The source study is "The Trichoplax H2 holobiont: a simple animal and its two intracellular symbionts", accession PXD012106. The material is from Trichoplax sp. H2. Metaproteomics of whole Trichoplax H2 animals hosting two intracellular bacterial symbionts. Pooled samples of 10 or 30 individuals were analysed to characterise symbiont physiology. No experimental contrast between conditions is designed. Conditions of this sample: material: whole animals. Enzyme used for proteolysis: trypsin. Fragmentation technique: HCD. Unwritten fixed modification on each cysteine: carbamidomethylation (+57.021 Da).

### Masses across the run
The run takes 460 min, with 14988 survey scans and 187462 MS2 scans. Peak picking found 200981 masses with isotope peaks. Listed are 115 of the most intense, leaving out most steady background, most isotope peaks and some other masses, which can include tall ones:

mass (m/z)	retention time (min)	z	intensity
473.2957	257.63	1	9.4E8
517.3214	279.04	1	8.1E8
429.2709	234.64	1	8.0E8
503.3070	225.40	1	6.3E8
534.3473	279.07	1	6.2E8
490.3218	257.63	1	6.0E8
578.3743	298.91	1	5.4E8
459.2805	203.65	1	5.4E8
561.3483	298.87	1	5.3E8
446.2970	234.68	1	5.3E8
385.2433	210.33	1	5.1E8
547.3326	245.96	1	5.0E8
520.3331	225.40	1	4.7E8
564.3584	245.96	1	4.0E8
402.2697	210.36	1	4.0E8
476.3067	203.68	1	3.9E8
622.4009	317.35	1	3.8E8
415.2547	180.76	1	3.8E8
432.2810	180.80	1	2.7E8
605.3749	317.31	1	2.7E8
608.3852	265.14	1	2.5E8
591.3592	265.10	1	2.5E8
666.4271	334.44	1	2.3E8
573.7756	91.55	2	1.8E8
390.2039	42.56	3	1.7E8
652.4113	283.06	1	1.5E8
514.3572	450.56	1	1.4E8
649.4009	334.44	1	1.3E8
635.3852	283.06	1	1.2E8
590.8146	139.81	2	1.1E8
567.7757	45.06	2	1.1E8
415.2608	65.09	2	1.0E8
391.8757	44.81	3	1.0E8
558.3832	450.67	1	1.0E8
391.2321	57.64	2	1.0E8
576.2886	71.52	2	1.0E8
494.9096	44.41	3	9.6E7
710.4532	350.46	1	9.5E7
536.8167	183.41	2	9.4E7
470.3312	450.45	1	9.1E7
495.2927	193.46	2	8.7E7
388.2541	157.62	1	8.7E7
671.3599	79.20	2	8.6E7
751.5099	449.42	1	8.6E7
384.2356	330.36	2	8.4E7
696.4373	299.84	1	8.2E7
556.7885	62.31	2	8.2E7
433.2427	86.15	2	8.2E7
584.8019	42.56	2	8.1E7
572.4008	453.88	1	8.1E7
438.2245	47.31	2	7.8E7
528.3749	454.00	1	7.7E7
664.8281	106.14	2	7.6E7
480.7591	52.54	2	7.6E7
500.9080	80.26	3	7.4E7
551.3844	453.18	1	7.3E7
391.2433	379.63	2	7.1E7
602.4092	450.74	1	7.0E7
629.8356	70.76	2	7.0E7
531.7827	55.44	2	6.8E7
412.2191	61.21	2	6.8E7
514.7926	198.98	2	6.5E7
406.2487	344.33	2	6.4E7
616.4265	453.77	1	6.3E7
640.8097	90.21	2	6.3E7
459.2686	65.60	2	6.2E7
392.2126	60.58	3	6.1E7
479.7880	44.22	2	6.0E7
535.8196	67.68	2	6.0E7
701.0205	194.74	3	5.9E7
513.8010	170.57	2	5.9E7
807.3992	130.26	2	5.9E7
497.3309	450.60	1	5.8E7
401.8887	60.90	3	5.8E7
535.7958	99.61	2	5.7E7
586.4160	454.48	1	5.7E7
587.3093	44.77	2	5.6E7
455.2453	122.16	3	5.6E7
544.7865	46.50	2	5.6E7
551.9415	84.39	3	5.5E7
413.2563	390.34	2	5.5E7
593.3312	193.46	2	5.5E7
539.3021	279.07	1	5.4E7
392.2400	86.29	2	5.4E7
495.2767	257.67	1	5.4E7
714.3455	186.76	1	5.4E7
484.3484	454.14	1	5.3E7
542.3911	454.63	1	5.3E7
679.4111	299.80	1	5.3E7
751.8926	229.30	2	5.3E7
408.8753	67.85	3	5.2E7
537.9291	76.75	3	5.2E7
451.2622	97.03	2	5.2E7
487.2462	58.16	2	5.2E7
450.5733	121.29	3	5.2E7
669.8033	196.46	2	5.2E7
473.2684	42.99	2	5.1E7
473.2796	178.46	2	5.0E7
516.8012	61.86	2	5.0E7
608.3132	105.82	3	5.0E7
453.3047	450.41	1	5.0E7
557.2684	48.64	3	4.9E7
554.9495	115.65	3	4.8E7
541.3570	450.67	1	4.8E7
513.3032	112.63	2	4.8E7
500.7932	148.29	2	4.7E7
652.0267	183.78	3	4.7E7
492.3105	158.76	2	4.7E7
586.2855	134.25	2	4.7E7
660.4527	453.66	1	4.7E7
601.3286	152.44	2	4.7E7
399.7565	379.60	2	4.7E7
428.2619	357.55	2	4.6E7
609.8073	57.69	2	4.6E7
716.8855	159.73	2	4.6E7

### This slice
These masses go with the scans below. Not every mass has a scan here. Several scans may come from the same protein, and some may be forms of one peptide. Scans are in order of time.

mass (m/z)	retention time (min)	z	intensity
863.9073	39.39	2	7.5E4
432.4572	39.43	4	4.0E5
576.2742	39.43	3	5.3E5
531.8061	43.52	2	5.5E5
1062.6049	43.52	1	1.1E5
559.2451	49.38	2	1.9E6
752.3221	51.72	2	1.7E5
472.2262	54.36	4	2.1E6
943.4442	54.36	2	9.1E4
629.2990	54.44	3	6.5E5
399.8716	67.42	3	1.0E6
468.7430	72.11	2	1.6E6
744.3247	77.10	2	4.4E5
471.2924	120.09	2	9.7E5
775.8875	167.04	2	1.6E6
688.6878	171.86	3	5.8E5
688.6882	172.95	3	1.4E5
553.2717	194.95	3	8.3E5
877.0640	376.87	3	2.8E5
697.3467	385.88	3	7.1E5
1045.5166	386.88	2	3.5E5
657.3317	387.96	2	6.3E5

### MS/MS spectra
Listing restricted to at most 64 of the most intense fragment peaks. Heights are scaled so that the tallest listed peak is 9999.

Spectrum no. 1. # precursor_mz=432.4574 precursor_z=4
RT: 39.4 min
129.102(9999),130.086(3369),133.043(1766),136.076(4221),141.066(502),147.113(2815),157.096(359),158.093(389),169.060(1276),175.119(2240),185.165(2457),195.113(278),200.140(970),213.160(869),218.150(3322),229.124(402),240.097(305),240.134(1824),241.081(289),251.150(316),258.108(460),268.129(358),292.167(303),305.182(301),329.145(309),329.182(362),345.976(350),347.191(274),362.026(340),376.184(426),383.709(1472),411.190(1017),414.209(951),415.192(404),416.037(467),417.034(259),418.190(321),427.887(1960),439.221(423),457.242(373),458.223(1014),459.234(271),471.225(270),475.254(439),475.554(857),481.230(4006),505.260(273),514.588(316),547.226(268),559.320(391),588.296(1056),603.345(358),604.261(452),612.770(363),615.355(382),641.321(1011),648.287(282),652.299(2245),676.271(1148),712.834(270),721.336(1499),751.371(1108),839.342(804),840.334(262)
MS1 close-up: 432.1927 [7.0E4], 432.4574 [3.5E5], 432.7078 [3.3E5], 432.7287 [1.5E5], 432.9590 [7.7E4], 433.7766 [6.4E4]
Proposed peptide: EGVCTREEYKQEAK (confident, 99%)
Protein: 2-oxoglutarate dehydrogenase, mitochondrial (TRIADDRAFT_23841, B3RW26, Trichoplax adhaerens)
Peak assignments:
129.102 → y1-H2O
130.086 → y1-NH3
133.043 → imm(C(cam))
136.076 → imm(Y)
147.113 → y1
157.096 → int(GV)
169.060 → b2-H2O
200.140 → y2-H2O
218.150 → y2
229.124 → y4-H2O^2
240.097 → int(QE-H2O)
258.108 → int(QE)
268.129 → b3-H2O
292.167 → int(YK)
329.145 → int(QEA)
329.182 → y3-H2O
347.191 → y3
383.709 → y6^2
415.192 → int(REE)
418.190 → b10^3
427.887 → y10^3
439.221 → y7-H2O^2
457.242 → y4-H2O
458.223 → y4-NH3
475.254 → y4
481.230 → y11^3
547.226 → b5
603.345 → y5
641.321 → y10^2
712.834 → y11-NH3^2
721.336 → y11^2

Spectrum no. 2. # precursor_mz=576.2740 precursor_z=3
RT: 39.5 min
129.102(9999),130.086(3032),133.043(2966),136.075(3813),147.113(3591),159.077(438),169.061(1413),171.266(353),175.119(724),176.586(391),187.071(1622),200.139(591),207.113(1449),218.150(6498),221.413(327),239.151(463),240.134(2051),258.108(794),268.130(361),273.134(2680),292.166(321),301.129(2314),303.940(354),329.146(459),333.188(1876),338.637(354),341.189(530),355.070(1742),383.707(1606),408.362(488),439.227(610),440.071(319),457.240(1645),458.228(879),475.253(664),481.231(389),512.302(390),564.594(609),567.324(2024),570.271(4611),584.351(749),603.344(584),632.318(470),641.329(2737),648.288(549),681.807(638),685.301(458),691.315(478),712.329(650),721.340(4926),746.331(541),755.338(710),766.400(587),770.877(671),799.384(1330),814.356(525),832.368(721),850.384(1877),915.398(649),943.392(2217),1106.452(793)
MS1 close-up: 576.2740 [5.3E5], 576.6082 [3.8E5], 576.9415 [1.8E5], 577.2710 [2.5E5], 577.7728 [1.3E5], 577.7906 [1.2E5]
Same neutral mass as scan 1, at another charge and at about the same time. Recurring here: scan 1's y1, y2, y4, y5, y6^2, y10^2, y11^2 and y11^3.
Proposed peptide: EGVCTREEYKQEAK (confident, 99%)
Protein: 2-oxoglutarate dehydrogenase, mitochondrial (TRIADDRAFT_23841, B3RW26, Trichoplax adhaerens)
Peak assignments:
129.102 → y1-H2O
130.086 → y1-NH3
133.043 → imm(C(cam))
136.075 → imm(Y)
147.113 → y1
159.077 → a2
169.061 → b2-H2O
187.071 → b2
200.139 → y2-H2O
218.150 → y2
258.108 → int(QE)
268.130 → b3-H2O
292.166 → int(YK)
329.146 → int(QEA)
383.707 → y6^2
439.227 → y7-H2O^2
457.240 → y4-H2O
458.228 → y4-NH3
475.253 → y4
481.231 → y11^3
570.271 → prec-H2O^3
603.344 → y5
632.318 → y10-H2O^2
641.329 → y10^2
681.807 → b11-H2O^2
685.301 → b6-H2O
712.329 → y11-H2O^2
721.340 → y11^2
746.331 → b12-H2O^2
755.338 → b12^2
766.400 → y6
770.877 → y12^2
799.384 → y13^2
814.356 → b7-H2O
832.368 → b7
943.392 → b8-H2O
1106.452 → b9-H2O

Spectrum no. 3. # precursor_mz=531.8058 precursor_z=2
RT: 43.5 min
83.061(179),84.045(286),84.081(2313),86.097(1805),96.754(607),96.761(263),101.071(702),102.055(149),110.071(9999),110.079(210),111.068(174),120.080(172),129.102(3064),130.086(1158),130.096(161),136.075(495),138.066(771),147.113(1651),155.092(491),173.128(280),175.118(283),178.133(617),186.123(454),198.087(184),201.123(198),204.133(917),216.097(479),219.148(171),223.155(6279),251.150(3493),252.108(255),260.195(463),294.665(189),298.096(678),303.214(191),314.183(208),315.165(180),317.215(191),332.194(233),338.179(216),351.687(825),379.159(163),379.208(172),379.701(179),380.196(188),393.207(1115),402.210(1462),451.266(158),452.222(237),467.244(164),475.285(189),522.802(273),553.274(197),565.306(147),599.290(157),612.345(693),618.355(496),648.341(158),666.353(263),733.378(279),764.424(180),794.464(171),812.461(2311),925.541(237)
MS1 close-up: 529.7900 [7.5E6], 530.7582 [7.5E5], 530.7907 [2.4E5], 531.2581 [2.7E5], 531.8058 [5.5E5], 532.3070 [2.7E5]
Proposed peptide: HITVHNTLK (confident, 99%)
Protein: 2-oxoglutarate dehydrogenase, mitochondrial (TRIADDRAFT_23841, B3RW26, Trichoplax adhaerens)
Peak assignments:
84.081 → imm(K-NH3)
86.097 → imm(L/I)
110.071 → imm(H)
129.102 → y1-H2O
130.086 → y1-NH3
147.113 → y1
173.128 → int(TV-CO)
198.087 → int(NT-H2O)
201.123 → int(TV)
216.097 → int(NT)
223.155 → a2
251.150 → b2
252.108 → int(HN)
260.195 → y2
294.665 → b5^2
338.179 → int(TVH)
351.687 → b6^2
393.207 → b7-H2O^2
402.210 → b7^2
451.266 → b4
452.222 → int(TVHN)
475.285 → y4
522.802 → prec-H2O^2
612.345 → y5
812.461 → y7
925.541 → y8

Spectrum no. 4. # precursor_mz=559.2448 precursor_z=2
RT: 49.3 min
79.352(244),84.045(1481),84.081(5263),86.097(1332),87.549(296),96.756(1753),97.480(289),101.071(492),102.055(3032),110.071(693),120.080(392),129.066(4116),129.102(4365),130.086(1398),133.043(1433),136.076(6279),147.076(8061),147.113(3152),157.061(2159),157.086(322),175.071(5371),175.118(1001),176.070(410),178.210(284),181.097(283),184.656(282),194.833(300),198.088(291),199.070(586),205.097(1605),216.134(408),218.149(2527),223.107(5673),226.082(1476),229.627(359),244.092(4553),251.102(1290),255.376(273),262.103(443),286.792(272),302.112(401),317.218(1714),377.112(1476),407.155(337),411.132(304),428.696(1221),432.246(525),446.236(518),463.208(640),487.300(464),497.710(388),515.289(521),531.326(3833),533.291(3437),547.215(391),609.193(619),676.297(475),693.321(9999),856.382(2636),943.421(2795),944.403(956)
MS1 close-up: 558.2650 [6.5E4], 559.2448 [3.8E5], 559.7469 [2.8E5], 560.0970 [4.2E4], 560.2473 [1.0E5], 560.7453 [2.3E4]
Proposed peptide: SSSYCTDVAK (confident, 99%)
Protein: 2-oxoglutarate dehydrogenase, mitochondrial (TRIADDRAFT_23841, B3RW26, Trichoplax adhaerens)
Peak assignments:
84.081 → imm(K-NH3)
129.102 → y1-H2O
130.086 → y1-NH3
133.043 → imm(C(cam))
136.076 → imm(Y)
147.076 → a2
147.113 → y1
157.061 → b2-H2O
175.071 → b2
218.149 → y2
223.107 → int(SY-CO)
244.092 → b3-H2O
251.102 → int(SY)
262.103 → b3
317.218 → y3
377.112 → int(CTD)
407.155 → b4-H2O
411.132 → int(SYC)
428.696 → y7^2
432.246 → y4
463.208 → y8-H2O^2
533.291 → y5
676.297 → y6-NH3
693.321 → y6
856.382 → y7
943.421 → y8

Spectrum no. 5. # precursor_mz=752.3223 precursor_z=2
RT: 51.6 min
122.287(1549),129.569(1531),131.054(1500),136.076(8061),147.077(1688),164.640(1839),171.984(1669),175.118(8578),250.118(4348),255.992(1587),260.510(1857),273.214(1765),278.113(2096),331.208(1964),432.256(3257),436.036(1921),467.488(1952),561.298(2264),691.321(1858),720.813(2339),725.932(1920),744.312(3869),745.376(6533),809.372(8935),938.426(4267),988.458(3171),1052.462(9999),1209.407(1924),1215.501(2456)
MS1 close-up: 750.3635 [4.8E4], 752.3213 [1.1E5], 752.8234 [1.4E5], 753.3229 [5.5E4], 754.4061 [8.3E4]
Proposed peptide: SSNYNETM[Oxidation]ETGVR (confident, 99%)
Protein: 2-oxoglutarate dehydrogenase, mitochondrial (TRIADDRAFT_23841, B3RW26, Trichoplax adhaerens)
Peak assignments:
136.076 → imm(Y)
147.077 → a2
175.118 → y1
250.118 → int(NY-CO)
278.113 → int(NY)
331.208 → y3
432.256 → y4
561.298 → y5
809.372 → y7
938.426 → y8
1052.462 → y9

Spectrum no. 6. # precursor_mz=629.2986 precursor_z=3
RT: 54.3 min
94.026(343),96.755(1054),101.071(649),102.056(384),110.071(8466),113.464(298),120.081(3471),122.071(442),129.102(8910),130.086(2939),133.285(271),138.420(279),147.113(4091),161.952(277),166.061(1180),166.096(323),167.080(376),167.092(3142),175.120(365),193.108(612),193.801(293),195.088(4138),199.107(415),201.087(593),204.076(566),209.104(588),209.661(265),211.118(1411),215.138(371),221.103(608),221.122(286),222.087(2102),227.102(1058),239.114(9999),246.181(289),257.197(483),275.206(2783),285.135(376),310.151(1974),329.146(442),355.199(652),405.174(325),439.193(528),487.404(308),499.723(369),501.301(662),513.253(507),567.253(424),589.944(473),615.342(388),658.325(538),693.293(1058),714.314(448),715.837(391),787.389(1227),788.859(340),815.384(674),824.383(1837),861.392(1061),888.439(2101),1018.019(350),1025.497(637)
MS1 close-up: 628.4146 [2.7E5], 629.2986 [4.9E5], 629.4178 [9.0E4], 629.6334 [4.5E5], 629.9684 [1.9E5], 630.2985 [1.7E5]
Proposed peptide: THAEQFFHTGDNPEKK (confident, 99%)
Protein: 2-oxoglutarate dehydrogenase, mitochondrial (TRIADDRAFT_23841, B3RW26, Trichoplax adhaerens)
Peak assignments:
101.071 → imm(Q)
102.056 → imm(E)
110.071 → imm(H)
120.081 → imm(F)
129.102 → y1-H2O
130.086 → y1-NH3
147.113 → y1
199.107 → int(PE-CO)
201.087 → int(AE)
209.104 → int(HA)
211.118 → a2
221.103 → b2-H2O
227.102 → int(PE)
239.114 → b2
257.197 → y2-H2O
275.206 → y2
285.135 → int(FH)
310.151 → b3
329.146 → int(AEQ)
355.199 → int(PEK)
405.174 → int(EQF)
439.193 → b4
499.723 → b8^2
501.301 → y4
513.253 → y9^2
567.253 → b5
615.342 → y5
693.293 → b12^2
714.314 → b6
715.837 → y12-NH3^2
787.389 → y7
788.859 → y13^2
815.384 → y14-H2O^2
824.383 → y14^2
861.392 → b7
888.439 → y8
1025.497 → y9

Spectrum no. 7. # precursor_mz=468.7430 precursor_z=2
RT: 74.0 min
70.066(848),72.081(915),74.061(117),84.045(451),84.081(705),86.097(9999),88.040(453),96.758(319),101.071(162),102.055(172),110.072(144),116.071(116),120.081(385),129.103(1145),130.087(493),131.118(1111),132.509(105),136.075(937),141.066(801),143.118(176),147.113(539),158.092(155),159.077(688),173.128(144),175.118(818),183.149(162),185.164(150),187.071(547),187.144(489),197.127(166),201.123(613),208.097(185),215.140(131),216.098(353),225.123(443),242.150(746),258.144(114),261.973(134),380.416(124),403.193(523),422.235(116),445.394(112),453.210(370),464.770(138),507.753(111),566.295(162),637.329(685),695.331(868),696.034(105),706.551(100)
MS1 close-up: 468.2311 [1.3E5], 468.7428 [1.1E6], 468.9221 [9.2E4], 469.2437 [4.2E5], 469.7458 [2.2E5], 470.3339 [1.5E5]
Proposed peptide: LQEIYDR (doubtful, 30%)
Protein: 2-oxoglutarate dehydrogenase, mitochondrial (TRIADDRAFT_23841, B3RW26, Trichoplax adhaerens), if the peptide is right
Peak assignments:
84.045 → imm(E-H2O)
86.097 → imm(L/I)
88.040 → imm(D)
101.071 → imm(Q)
102.055 → imm(E)
136.075 → imm(Y)
158.092 → y1-NH3
175.118 → y1
225.123 → b2-NH3
242.150 → b2
403.193 → y6-H2O^2
453.210 → y3
566.295 → y4
695.331 → y5

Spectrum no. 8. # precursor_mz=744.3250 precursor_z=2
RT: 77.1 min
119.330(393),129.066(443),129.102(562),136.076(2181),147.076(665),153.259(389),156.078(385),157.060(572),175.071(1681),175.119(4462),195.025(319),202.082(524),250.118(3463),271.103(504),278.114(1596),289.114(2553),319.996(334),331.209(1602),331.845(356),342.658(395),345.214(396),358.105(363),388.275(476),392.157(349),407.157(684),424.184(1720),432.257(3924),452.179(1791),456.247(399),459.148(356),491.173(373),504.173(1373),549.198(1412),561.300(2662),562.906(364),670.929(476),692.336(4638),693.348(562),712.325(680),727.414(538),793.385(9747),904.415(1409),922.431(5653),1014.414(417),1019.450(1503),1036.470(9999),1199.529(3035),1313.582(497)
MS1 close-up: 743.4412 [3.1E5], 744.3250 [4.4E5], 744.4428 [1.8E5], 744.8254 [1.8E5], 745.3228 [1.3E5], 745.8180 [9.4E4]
Relative to scan 5, this peptide measures about 15.99 Da lighter. Shared peaks include that scan's y1, y3, y4 and y5. Shifted by that mass: scan 5's y7 to 793.385, y8 to 922.431, y9 to 1036.470.
Proposed peptide: SSNYNETMETGVR (confident, 99%)
Protein: 2-oxoglutarate dehydrogenase, mitochondrial (TRIADDRAFT_23841, B3RW26, Trichoplax adhaerens)
Peak assignments:
136.076 → imm(Y)
147.076 → a2
157.060 → b2-H2O
175.071 → b2
175.119 → y1
202.082 → int(SN)
250.118 → int(NY-CO)
271.103 → b3-H2O
278.114 → int(NY)
289.114 → b3
331.209 → y3
392.157 → int(NYN)
407.157 → int(YNE)
424.184 → a4
432.257 → y4
452.179 → b4
549.198 → b5-NH3
561.300 → y5
692.336 → y6
793.385 → y7
904.415 → y8-H2O
922.431 → y8
1019.450 → y9-NH3
1036.470 → y9
1199.529 → y10
1313.582 → y11

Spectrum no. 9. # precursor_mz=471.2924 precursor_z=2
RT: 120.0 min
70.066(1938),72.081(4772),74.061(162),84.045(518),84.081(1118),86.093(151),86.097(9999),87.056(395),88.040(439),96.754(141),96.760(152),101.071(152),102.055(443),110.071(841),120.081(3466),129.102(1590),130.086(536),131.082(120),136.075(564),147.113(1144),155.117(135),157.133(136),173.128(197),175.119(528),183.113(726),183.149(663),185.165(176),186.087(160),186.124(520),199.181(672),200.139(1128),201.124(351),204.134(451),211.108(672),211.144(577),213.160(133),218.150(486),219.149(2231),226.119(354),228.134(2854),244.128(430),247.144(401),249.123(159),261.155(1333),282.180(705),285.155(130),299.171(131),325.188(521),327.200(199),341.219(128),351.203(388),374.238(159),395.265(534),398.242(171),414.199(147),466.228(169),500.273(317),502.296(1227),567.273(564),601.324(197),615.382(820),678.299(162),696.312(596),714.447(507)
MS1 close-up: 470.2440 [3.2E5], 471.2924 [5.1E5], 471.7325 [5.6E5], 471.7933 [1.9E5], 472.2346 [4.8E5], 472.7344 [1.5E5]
Proposed peptide: LNVIANVAK (confident, 99%)
Protein: 2-oxoglutarate dehydrogenase, mitochondrial (TRIADDRAFT_23841, B3RW26, Trichoplax adhaerens)
Peak assignments:
72.081 → imm(V)
84.081 → imm(K-NH3)
86.097 → imm(L/I)
87.056 → imm(N)
129.102 → y1-H2O
130.086 → y1-NH3
147.113 → y1
185.165 → int(VI-CO)
186.087 → int(AN)
200.139 → a2
201.124 → y2-NH3
211.108 → b2-NH3
213.160 → int(VI)
218.150 → y2
228.134 → b2
285.155 → int(ANV)
299.171 → int(IAN)
327.200 → b3
398.242 → int(NVIA)
502.296 → y5
615.382 → y6
714.447 → y7

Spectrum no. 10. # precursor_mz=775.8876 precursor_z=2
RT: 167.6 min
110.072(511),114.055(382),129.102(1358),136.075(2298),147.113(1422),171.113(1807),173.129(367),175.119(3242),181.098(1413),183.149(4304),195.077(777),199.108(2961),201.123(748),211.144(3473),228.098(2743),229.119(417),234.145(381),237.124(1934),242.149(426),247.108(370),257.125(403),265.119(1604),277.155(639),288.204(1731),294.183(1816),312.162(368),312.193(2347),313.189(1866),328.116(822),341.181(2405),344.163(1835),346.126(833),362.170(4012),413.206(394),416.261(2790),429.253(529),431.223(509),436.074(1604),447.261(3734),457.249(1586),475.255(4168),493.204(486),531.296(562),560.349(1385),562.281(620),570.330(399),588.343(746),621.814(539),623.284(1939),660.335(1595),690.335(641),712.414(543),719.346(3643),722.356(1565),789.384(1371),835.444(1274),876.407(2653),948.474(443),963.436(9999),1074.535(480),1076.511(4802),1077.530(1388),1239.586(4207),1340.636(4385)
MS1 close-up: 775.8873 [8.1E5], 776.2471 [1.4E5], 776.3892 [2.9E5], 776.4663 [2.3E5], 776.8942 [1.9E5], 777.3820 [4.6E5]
Proposed peptide: LPTYISSEEDLQR (confident, 99%)
Protein: 2-oxoglutarate dehydrogenase, mitochondrial (TRIADDRAFT_23841, B3RW26, Trichoplax adhaerens)
Peak assignments:
136.075 → imm(Y)
171.113 → int(PT-CO)
173.129 → int(IS-CO)
175.119 → y1
181.098 → int(PT-H2O)
183.149 → a2
199.108 → int(PT)
201.123 → int(IS)
211.144 → b2
229.119 → int(DL)
237.124 → int(TY-CO)
242.149 → int(LQ)
247.108 → int(TY-H2O)
265.119 → int(TY)
277.155 → int(YI)
294.183 → b3-H2O
312.193 → b3
328.116 → int(SEE-H2O)
344.163 → int(PTY-H2O)
346.126 → int(SEE)
362.170 → int(PTY)
416.261 → y3
447.261 → a4
457.249 → b4-H2O
475.255 → b4
531.296 → y4
570.330 → b5-H2O
588.343 → b5
660.335 → y5
719.346 → y12^2
789.384 → y6
876.407 → y7
963.436 → y8
1076.511 → y9
1239.586 → y10
1340.636 → y11

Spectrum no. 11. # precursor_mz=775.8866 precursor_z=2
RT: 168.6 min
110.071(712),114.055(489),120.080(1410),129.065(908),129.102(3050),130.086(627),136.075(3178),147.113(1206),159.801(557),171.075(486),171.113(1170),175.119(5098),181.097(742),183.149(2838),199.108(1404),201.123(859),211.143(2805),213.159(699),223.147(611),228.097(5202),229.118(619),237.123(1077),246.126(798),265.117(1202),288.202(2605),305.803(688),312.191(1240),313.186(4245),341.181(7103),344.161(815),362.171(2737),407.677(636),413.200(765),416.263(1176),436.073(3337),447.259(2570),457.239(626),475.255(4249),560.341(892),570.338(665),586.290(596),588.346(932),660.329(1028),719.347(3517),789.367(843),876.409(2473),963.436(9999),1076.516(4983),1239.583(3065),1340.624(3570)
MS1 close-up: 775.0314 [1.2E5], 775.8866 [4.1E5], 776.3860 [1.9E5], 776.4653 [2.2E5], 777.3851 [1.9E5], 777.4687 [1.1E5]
Same precursor as scan 10. The peaks in common include scan 10's y5, y6, y7, y8, y9, y10, y11 and y12^2.
Proposed peptide: LPTYISSEEDLQR (confident, 99%)
Protein: 2-oxoglutarate dehydrogenase, mitochondrial (TRIADDRAFT_23841, B3RW26, Trichoplax adhaerens)
Peak assignments:
136.075 → imm(Y)
171.113 → int(PT-CO)
175.119 → y1
181.097 → int(PT-H2O)
183.149 → a2
199.108 → int(PT)
201.123 → int(IS)
211.143 → b2
229.118 → int(DL)
237.123 → int(TY-CO)
265.117 → int(TY)
312.191 → b3
344.161 → int(PTY-H2O)
362.171 → int(PTY)
416.263 → y3
447.259 → a4
457.239 → b4-H2O
475.255 → b4
560.341 → a5
570.338 → b5-H2O
588.346 → b5
660.329 → y5
719.347 → y12^2
789.367 → y6
876.409 → y7
963.436 → y8
1076.516 → y9
1239.583 → y10
1340.624 → y11

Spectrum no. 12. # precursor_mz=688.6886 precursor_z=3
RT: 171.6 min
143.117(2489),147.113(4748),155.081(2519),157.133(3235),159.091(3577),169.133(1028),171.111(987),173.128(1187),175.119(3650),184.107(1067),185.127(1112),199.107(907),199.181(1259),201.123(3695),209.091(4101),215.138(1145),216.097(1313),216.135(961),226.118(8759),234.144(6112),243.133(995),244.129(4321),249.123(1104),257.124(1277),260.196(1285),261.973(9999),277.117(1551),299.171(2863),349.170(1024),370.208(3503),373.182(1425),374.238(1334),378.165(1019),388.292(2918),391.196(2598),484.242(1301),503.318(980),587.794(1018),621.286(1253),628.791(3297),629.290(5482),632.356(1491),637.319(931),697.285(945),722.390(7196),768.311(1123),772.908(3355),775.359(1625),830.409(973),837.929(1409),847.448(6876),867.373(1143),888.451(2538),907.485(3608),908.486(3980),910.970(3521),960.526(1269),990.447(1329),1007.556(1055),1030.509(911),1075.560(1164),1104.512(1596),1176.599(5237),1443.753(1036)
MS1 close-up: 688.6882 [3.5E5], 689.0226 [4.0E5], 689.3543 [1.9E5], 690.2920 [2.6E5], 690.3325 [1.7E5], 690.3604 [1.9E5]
Proposed peptide: DKFETPGITDLSQEDKLK (confident, 99%)
Protein: 2-oxoglutarate dehydrogenase, mitochondrial (TRIADDRAFT_23841, B3RW26, Trichoplax adhaerens)
Peak assignments:
143.117 → int(GI-CO)
147.113 → y1
155.081 → int(PG)
171.111 → int(GI)
173.128 → int(LS-CO)
199.107 → int(TP)
201.123 → int(LS)
215.138 → int(IT)
216.097 → int(SQ)
216.135 → a2
226.118 → b2-H2O
244.129 → b2
249.123 → int(FE-CO)
260.196 → y2
277.117 → int(FE)
373.182 → b3-H2O
378.165 → int(FET)
388.292 → y3
391.196 → b3
484.242 → int(PGITD)
503.318 → y4
621.286 → b5
632.356 → y5
722.390 → y13^2
772.908 → y14^2
775.359 → b7
847.448 → y7
888.451 → b8
910.970 → y16^2
960.526 → y8
1075.560 → y9
1104.512 → b10
1176.599 → y10
1443.753 → y13

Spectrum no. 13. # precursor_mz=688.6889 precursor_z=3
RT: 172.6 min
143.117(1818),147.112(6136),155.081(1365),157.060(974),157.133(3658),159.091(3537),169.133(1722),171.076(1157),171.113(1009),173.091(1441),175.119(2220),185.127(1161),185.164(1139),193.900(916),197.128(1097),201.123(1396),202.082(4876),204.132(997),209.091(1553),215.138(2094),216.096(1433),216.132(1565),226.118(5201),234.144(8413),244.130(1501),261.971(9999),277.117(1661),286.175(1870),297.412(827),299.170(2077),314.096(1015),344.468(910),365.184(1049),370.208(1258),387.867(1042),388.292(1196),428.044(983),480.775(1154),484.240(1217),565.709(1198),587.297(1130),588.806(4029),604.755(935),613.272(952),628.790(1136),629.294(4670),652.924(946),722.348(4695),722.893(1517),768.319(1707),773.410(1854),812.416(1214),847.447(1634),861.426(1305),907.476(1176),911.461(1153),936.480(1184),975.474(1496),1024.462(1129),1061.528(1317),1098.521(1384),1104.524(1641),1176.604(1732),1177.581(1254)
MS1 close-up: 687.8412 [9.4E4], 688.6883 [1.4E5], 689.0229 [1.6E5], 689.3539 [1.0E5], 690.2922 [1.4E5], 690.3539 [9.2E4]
Same precursor as scan 12. The peaks in common include scan 12's b2, b10, y1, y3, y7 and y10.
Proposed peptide: DKFETPGITDLSQEDKLK (fairly confident, 90%)
Protein: 2-oxoglutarate dehydrogenase, mitochondrial (TRIADDRAFT_23841, B3RW26, Trichoplax adhaerens)
Peak assignments:
147.112 → y1
216.132 → a2
226.118 → b2-H2O
244.130 → b2
388.292 → y3
480.775 → y8^2
484.240 → int(PGITD)
588.806 → y10^2
847.447 → y7
1104.524 → b10
1176.604 → y10

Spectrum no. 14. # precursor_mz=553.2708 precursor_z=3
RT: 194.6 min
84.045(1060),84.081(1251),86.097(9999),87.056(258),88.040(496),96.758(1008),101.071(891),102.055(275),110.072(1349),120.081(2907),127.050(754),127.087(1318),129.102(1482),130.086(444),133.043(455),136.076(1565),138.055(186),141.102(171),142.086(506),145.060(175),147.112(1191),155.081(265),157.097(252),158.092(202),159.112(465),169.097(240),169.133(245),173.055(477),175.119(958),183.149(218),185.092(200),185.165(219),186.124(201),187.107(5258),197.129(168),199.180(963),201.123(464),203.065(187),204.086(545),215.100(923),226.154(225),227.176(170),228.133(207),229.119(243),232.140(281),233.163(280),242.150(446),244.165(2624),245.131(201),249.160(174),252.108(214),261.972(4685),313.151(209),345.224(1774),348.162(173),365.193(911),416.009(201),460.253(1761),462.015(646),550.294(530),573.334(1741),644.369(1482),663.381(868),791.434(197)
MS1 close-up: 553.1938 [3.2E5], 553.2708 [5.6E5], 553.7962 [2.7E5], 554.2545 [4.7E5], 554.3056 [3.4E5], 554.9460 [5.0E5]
Proposed peptide: DVLNHVGDAFCSVPK (tentative, 60%)
Protein: 2-oxoglutarate dehydrogenase, mitochondrial (TRIADDRAFT_23841, B3RW26, Trichoplax adhaerens), if the peptide is right
Peak assignments:
84.081 → imm(K-NH3)
86.097 → imm(L/I)
87.056 → imm(N)
88.040 → a1
110.072 → imm(H)
120.081 → imm(F)
129.102 → y1-H2O
130.086 → y1-NH3
133.043 → imm(C(cam))
145.060 → int(GD-CO)
147.112 → y1
157.097 → int(VG)
169.133 → int(VP-CO)
173.055 → int(GD)
187.107 → a2
197.129 → int(VP)
215.100 → b2
226.154 → y2-H2O
228.133 → int(LN)
244.165 → y2
252.108 → int(NH)
365.193 → int(LNH)

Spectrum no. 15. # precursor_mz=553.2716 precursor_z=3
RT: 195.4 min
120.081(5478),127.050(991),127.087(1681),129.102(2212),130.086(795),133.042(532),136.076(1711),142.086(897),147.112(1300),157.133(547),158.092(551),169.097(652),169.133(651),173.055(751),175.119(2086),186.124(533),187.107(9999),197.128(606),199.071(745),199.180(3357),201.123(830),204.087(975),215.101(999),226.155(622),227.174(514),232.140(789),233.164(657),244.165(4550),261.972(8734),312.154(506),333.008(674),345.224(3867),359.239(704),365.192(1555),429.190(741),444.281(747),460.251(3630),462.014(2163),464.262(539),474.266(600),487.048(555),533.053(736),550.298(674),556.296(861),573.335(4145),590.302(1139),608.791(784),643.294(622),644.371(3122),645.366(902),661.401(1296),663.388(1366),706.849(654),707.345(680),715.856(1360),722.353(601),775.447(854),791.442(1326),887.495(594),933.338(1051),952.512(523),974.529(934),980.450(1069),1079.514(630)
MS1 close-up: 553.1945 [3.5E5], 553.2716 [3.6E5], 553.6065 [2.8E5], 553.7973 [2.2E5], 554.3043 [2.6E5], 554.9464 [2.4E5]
Proposed peptide: DVLNHVGDAFCSVPK (confident, 99%)
Protein: 2-oxoglutarate dehydrogenase, mitochondrial (TRIADDRAFT_23841, B3RW26, Trichoplax adhaerens)
Peak assignments:
120.081 → imm(F)
129.102 → y1-H2O
130.086 → y1-NH3
133.042 → imm(C(cam))
147.112 → y1
187.107 → a2
215.101 → b2
226.155 → y2-H2O
244.165 → y2
365.192 → int(LNH)
464.262 → int(VLNH)
590.302 → y5
608.791 → y11^2
722.353 → y13^2
980.450 → y9
1079.514 → y10
Likely also present: IIGFDHSATQIDLAR (3+), giving y1 175.119, b2 227.174, y3 359.239, y4 474.266, y8 887.495, y9 974.529

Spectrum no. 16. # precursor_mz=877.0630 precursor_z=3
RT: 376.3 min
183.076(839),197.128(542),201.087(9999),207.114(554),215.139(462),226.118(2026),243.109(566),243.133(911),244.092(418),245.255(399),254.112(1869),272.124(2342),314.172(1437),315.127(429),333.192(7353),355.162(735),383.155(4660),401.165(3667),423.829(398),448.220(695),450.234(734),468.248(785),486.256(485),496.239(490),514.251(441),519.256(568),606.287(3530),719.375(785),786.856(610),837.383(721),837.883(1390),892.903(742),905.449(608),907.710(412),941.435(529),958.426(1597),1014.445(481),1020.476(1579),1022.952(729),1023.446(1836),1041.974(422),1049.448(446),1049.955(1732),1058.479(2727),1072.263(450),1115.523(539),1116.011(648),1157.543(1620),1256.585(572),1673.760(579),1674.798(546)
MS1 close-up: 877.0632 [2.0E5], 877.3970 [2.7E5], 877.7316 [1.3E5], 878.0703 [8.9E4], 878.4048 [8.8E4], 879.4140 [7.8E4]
Proposed peptide: EAAEIAENQTSNDVHDWISADWK (confident, 99%)
Protein: 2-oxoglutarate dehydrogenase, mitochondrial (TRIADDRAFT_23841, B3RW26, Trichoplax adhaerens)
Peak assignments:
183.076 → b2-H2O
201.087 → b2
215.139 → int(EI-CO)
243.109 → int(NQ)
243.133 → int(EI)
244.092 → int(EN)
254.112 → b3-H2O
272.124 → b3
314.172 → int(AEI)
333.192 → y2
383.155 → b4-H2O
401.165 → b4
448.220 → y3
486.256 → a5
496.239 → b5-H2O
514.251 → b5
519.256 → y4
606.287 → y5
719.375 → y6
786.856 → y13^2
837.383 → y14^2
837.883 → y14^2 iso1
892.903 → y15-NH3^2
905.449 → y7
958.426 → y16^2
1014.445 → y17-NH3^2
1020.476 → y8
1022.952 → y17^2
1049.955 → y18-NH3^2
1058.479 → y18^2
1157.543 → y9
1673.760 → y14

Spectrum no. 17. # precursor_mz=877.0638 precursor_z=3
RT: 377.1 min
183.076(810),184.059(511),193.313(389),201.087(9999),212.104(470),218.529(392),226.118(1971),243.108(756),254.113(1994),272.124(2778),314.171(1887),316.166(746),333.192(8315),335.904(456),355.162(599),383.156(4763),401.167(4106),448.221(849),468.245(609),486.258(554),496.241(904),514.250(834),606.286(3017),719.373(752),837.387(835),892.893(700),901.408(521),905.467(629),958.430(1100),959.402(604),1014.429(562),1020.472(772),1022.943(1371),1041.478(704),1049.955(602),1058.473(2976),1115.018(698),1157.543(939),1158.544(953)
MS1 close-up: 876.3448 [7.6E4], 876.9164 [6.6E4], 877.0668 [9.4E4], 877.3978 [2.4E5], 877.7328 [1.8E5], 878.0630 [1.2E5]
The same precursor as scan 16. The peaks in common include scan 16's y6, y7, y8, y9, y14^2, y16^2, y17^2 and y18^2.
Proposed peptide: EAAEIAENQTSNDVHDWISADWK (confident, 99%)
Protein: 2-oxoglutarate dehydrogenase, mitochondrial (TRIADDRAFT_23841, B3RW26, Trichoplax adhaerens)
Peak assignments:
183.076 → b2-H2O
201.087 → b2
243.108 → int(NQ)
254.113 → b3-H2O
272.124 → b3
314.171 → int(AEI)
316.166 → y2-NH3
333.192 → y2
383.156 → b4-H2O
401.167 → b4
448.221 → y3
486.258 → a5
496.241 → b5-H2O
514.250 → b5
606.286 → y5
719.373 → y6
837.387 → y14^2
892.893 → y15-NH3^2
901.408 → y15^2
905.467 → y7
958.430 → y16^2
1014.429 → y17-NH3^2
1020.472 → y8
1022.943 → y17^2
1049.955 → y18-NH3^2
1058.473 → y18^2
1115.018 → y19^2
1157.543 → y9
1158.544 → y9 iso1

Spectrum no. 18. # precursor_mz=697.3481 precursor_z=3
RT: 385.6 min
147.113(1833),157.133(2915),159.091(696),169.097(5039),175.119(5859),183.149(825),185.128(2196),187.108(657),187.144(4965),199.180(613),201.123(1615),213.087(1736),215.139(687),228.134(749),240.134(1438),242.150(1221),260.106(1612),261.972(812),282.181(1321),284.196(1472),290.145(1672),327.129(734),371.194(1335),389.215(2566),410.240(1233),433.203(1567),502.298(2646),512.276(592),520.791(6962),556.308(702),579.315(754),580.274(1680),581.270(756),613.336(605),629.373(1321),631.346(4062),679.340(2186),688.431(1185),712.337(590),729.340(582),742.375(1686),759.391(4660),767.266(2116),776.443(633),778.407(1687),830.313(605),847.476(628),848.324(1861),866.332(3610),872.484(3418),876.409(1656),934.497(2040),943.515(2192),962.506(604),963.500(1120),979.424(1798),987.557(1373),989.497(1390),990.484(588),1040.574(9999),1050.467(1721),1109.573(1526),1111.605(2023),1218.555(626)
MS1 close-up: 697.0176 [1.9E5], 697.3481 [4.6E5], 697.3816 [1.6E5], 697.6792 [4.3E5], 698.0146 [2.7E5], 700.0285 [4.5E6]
Proposed peptide: FGSEGCEVIAPALQEIVDR (confident, 99%)
Protein: 2-oxoglutarate dehydrogenase, mitochondrial (TRIADDRAFT_23841, B3RW26, Trichoplax adhaerens)
Peak assignments:
157.133 → int(IA-CO)
169.097 → int(AP)
175.119 → y1
185.128 → int(IA)
240.134 → int(APA)
242.150 → int(LQ)
282.181 → int(IAP)
284.196 → int(VIA)
290.145 → y2
371.194 → y6-H2O^2
389.215 → y3
410.240 → int(PALQ)
502.298 → y4
512.276 → y9-NH3^2
520.791 → y9^2
556.308 → y10^2
613.336 → y5-H2O
631.346 → y5
742.375 → y6-NH3
759.391 → y6
767.266 → b7
848.324 → b8-H2O
866.332 → b8
872.484 → y7
943.515 → y8
979.424 → b9
1040.574 → y9
1050.467 → b10
1111.605 → y10
1218.555 → b12

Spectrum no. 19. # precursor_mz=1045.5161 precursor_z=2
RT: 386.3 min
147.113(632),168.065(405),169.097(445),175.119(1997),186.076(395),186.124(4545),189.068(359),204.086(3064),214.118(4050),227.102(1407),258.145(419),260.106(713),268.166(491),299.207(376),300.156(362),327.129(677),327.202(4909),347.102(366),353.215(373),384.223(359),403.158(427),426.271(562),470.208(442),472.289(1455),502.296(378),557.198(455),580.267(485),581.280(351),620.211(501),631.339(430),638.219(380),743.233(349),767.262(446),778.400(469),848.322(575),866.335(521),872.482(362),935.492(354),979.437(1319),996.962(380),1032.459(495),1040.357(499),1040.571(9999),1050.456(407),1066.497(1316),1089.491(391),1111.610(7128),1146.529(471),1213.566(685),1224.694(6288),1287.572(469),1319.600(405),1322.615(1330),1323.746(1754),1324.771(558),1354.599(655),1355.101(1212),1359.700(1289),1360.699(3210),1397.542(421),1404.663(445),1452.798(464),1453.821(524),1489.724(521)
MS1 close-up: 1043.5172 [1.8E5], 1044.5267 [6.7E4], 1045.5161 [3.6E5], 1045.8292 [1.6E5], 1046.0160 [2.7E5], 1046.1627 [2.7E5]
The same neutral mass as scan 18, at another charge. Shared peaks include scan 18's b8, b10, y1, y4, y5, y7, y9 and y10.
Proposed peptide: FGSEGCEVIAPALQEIVDR (confident, 99%)
Protein: 2-oxoglutarate dehydrogenase, mitochondrial (TRIADDRAFT_23841, B3RW26, Trichoplax adhaerens)
Peak assignments:
169.097 → int(AP)
175.119 → y1
347.102 → int(EGC)
353.215 → int(IAPA)
403.158 → b4-H2O
502.296 → y4
620.211 → b6-H2O
631.339 → y5
638.219 → b6
767.262 → b7
848.322 → b8-H2O
866.335 → b8
872.482 → y7
1032.459 → b10-H2O
1040.571 → y9
1050.456 → b10
1111.610 → y10
1224.694 → y11
1323.746 → y12
1452.798 → y13

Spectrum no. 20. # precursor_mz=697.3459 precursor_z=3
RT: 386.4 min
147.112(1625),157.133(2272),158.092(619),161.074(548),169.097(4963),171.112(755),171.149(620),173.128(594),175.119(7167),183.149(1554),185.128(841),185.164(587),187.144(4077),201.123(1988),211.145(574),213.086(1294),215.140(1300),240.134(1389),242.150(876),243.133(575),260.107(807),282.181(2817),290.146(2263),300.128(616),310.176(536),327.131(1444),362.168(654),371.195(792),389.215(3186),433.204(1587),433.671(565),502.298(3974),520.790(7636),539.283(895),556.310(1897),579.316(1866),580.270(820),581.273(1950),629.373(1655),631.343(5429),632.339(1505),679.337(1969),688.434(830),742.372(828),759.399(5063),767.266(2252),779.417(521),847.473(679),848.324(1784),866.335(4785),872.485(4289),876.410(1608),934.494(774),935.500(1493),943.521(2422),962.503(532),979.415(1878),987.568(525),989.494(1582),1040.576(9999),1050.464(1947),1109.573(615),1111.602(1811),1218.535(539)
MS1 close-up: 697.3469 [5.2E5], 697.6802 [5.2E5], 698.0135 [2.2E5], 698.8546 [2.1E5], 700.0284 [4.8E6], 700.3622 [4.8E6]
Same neutral mass as scan 19, at another charge and at about the same time. The peaks in common include that scan's b8, b10, y1, y4, y5, y7, y9 and y10.
Proposed peptide: FGSEGCEVIAPALQEIVDR (confident, 99%)
Protein: 2-oxoglutarate dehydrogenase, mitochondrial (TRIADDRAFT_23841, B3RW26, Trichoplax adhaerens)
Peak assignments:
157.133 → int(IA-CO)
158.092 → y1-NH3
169.097 → int(AP)
175.119 → y1
185.128 → int(IA)
215.140 → int(EI-CO)
240.134 → int(APA)
242.150 → int(LQ)
243.133 → int(EI)
282.181 → int(IAP)
290.146 → y2
371.195 → y6-H2O^2
389.215 → y3
502.298 → y4
520.790 → y9^2
539.283 → int(PALQE)
556.310 → y10^2
631.343 → y5
742.372 → y6-NH3
759.399 → y6
767.266 → b7
848.324 → b8-H2O
866.335 → b8
872.485 → y7
943.521 → y8
979.415 → b9
1040.576 → y9
1050.464 → b10
1111.602 → y10
1218.535 → b12

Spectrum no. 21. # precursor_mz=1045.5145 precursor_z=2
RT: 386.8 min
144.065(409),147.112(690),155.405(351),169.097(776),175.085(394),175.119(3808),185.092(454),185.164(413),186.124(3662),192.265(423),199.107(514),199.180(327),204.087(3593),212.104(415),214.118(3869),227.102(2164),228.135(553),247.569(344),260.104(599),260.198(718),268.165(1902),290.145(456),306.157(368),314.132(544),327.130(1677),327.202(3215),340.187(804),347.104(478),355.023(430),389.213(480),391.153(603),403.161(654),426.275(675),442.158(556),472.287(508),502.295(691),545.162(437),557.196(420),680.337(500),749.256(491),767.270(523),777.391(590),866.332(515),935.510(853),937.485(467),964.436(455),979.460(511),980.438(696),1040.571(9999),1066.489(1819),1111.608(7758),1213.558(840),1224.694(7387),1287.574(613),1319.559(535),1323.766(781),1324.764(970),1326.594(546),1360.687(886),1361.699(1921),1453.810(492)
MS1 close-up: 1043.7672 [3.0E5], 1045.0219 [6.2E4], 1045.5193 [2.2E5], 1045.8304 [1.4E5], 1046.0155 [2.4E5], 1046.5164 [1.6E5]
Same neutral mass as scan 20, in a different charge state and at about the same time. Shared peaks include that scan's b7, b8, y1, y2, y3, y4, y9 and y10.
Proposed peptide: FGSEGCEVIAPALQEIVDR (fairly confident, 90%)
Protein: 2-oxoglutarate dehydrogenase, mitochondrial (TRIADDRAFT_23841, B3RW26, Trichoplax adhaerens)
Peak assignments:
169.097 → int(AP)
175.119 → y1
290.145 → y2
347.104 → int(EGC)
389.213 → y3
403.161 → b4-H2O
502.295 → y4
749.256 → b7-H2O
767.270 → b7
866.332 → b8
1040.571 → y9
1111.608 → y10
1224.694 → y11
1323.766 → y12
1324.764 → y12 iso1

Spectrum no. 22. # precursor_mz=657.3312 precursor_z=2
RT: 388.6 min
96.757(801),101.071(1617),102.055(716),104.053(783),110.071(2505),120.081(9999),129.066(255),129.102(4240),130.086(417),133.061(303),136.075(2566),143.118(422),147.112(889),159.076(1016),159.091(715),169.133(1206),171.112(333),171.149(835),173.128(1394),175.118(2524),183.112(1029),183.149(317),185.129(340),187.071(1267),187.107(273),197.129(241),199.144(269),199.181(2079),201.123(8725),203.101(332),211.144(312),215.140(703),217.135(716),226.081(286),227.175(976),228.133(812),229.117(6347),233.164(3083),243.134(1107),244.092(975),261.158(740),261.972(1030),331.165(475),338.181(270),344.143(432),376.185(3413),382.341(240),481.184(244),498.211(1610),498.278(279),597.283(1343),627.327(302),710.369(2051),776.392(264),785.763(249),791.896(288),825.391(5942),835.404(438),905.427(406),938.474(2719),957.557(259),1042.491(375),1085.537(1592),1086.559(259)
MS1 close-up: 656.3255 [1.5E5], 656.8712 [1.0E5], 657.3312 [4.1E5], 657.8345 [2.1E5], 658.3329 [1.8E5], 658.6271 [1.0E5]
Proposed peptide: DIFIDLVCYR (confident, 99%)
Protein: 2-oxoglutarate dehydrogenase, mitochondrial (TRIADDRAFT_23841, B3RW26, Trichoplax adhaerens)
Peak assignments:
120.081 → imm(F)
136.075 → imm(Y)
175.118 → y1
201.123 → a2
229.117 → b2
233.164 → int(IF-CO)
261.158 → int(IF)
338.181 → y2
376.185 → b3
481.184 → y3-NH3
498.211 → y3
597.283 → y4
710.369 → y5
825.391 → y6
938.474 → y7
1085.537 → y8

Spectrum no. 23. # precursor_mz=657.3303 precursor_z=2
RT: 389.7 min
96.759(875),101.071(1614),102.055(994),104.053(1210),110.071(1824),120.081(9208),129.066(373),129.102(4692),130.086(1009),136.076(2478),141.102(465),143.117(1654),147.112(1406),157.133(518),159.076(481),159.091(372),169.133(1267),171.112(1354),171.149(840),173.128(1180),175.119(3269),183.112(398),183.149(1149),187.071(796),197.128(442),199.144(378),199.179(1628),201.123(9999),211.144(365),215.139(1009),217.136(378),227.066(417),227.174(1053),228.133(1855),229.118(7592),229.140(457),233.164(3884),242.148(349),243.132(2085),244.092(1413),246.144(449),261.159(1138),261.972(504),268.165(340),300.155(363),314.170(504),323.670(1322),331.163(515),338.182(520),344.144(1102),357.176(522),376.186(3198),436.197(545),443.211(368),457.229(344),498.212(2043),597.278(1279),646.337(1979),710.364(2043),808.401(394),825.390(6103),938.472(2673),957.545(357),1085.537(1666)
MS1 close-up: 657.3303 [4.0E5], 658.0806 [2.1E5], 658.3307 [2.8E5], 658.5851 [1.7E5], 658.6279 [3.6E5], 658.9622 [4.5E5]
The same precursor as scan 22. The peaks in common include that scan's y1, y2, y3, y4, y5, y6, y7 and y8.
Proposed peptide: DIFIDLVCYR (confident, 99%)
Protein: 2-oxoglutarate dehydrogenase, mitochondrial (TRIADDRAFT_23841, B3RW26, Trichoplax adhaerens)
Peak assignments:
120.081 → imm(F)
136.076 → imm(Y)
175.119 → y1
201.123 → a2
229.118 → b2
233.164 → int(IF-CO)
261.159 → int(IF)
338.182 → y2
376.186 → b3
498.212 → y3
597.278 → y4
710.364 → y5
825.390 → y6
938.472 → y7
1085.537 → y8

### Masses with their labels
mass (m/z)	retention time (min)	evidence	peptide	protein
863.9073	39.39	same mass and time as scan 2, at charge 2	EGVCTREEYKQEAK	2-oxoglutarate dehydrogenase, mitochondrial (B3RW26)
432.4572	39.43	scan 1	EGVCTREEYKQEAK	2-oxoglutarate dehydrogenase, mitochondrial (B3RW26)
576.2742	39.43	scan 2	EGVCTREEYKQEAK	2-oxoglutarate dehydrogenase, mitochondrial (B3RW26)
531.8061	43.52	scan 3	HITVHNTLK	2-oxoglutarate dehydrogenase, mitochondrial (B3RW26)
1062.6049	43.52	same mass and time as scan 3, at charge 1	HITVHNTLK	2-oxoglutarate dehydrogenase, mitochondrial (B3RW26)
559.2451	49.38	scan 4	SSSYCTDVAK	2-oxoglutarate dehydrogenase, mitochondrial (B3RW26)
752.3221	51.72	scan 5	SSNYNETM[Oxidation]ETGVR	2-oxoglutarate dehydrogenase, mitochondrial (B3RW26)
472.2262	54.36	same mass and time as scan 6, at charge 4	THAEQFFHTGDNPEKK	2-oxoglutarate dehydrogenase, mitochondrial (B3RW26)
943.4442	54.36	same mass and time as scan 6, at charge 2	THAEQFFHTGDNPEKK	2-oxoglutarate dehydrogenase, mitochondrial (B3RW26)
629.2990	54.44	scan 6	THAEQFFHTGDNPEKK	2-oxoglutarate dehydrogenase, mitochondrial (B3RW26)
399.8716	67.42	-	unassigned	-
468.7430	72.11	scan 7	LQEIYDR (only a guess)	2-oxoglutarate dehydrogenase, mitochondrial (B3RW26), if the peptide is right
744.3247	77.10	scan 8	SSNYNETMETGVR	2-oxoglutarate dehydrogenase, mitochondrial (B3RW26)
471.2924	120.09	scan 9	LNVIANVAK	2-oxoglutarate dehydrogenase, mitochondrial (B3RW26)
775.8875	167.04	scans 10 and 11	LPTYISSEEDLQR	2-oxoglutarate dehydrogenase, mitochondrial (B3RW26)
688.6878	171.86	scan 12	DKFETPGITDLSQEDKLK	2-oxoglutarate dehydrogenase, mitochondrial (B3RW26)
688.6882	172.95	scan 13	DKFETPGITDLSQEDKLK	2-oxoglutarate dehydrogenase, mitochondrial (B3RW26)
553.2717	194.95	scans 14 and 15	DVLNHVGDAFCSVPK	2-oxoglutarate dehydrogenase, mitochondrial (B3RW26)
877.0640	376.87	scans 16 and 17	EAAEIAENQTSNDVHDWISADWK	2-oxoglutarate dehydrogenase, mitochondrial (B3RW26)
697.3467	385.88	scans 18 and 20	FGSEGCEVIAPALQEIVDR	2-oxoglutarate dehydrogenase, mitochondrial (B3RW26)
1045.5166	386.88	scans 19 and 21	FGSEGCEVIAPALQEIVDR	2-oxoglutarate dehydrogenase, mitochondrial (B3RW26)
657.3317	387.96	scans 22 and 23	DIFIDLVCYR	2-oxoglutarate dehydrogenase, mitochondrial (B3RW26)

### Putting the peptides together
- Scans 1, 2, 3, 4, 5, 6, 8, 9, 10, 11, 12, 13, 15, 16, 17, 18, 19, 20, 21, 22 and 23: 12 peptides of 2-oxoglutarate dehydrogenase, mitochondrial (TRIADDRAFT_23841, B3RW26, Trichoplax adhaerens). These scans cover residues 142-154, 206-223, 248-266, 285-293, 357-372, 427-436, 470-479, 517-530, 538-560, 565-577 and 579-602 of its 988 residues. Scans 7 and 14 may belong here too.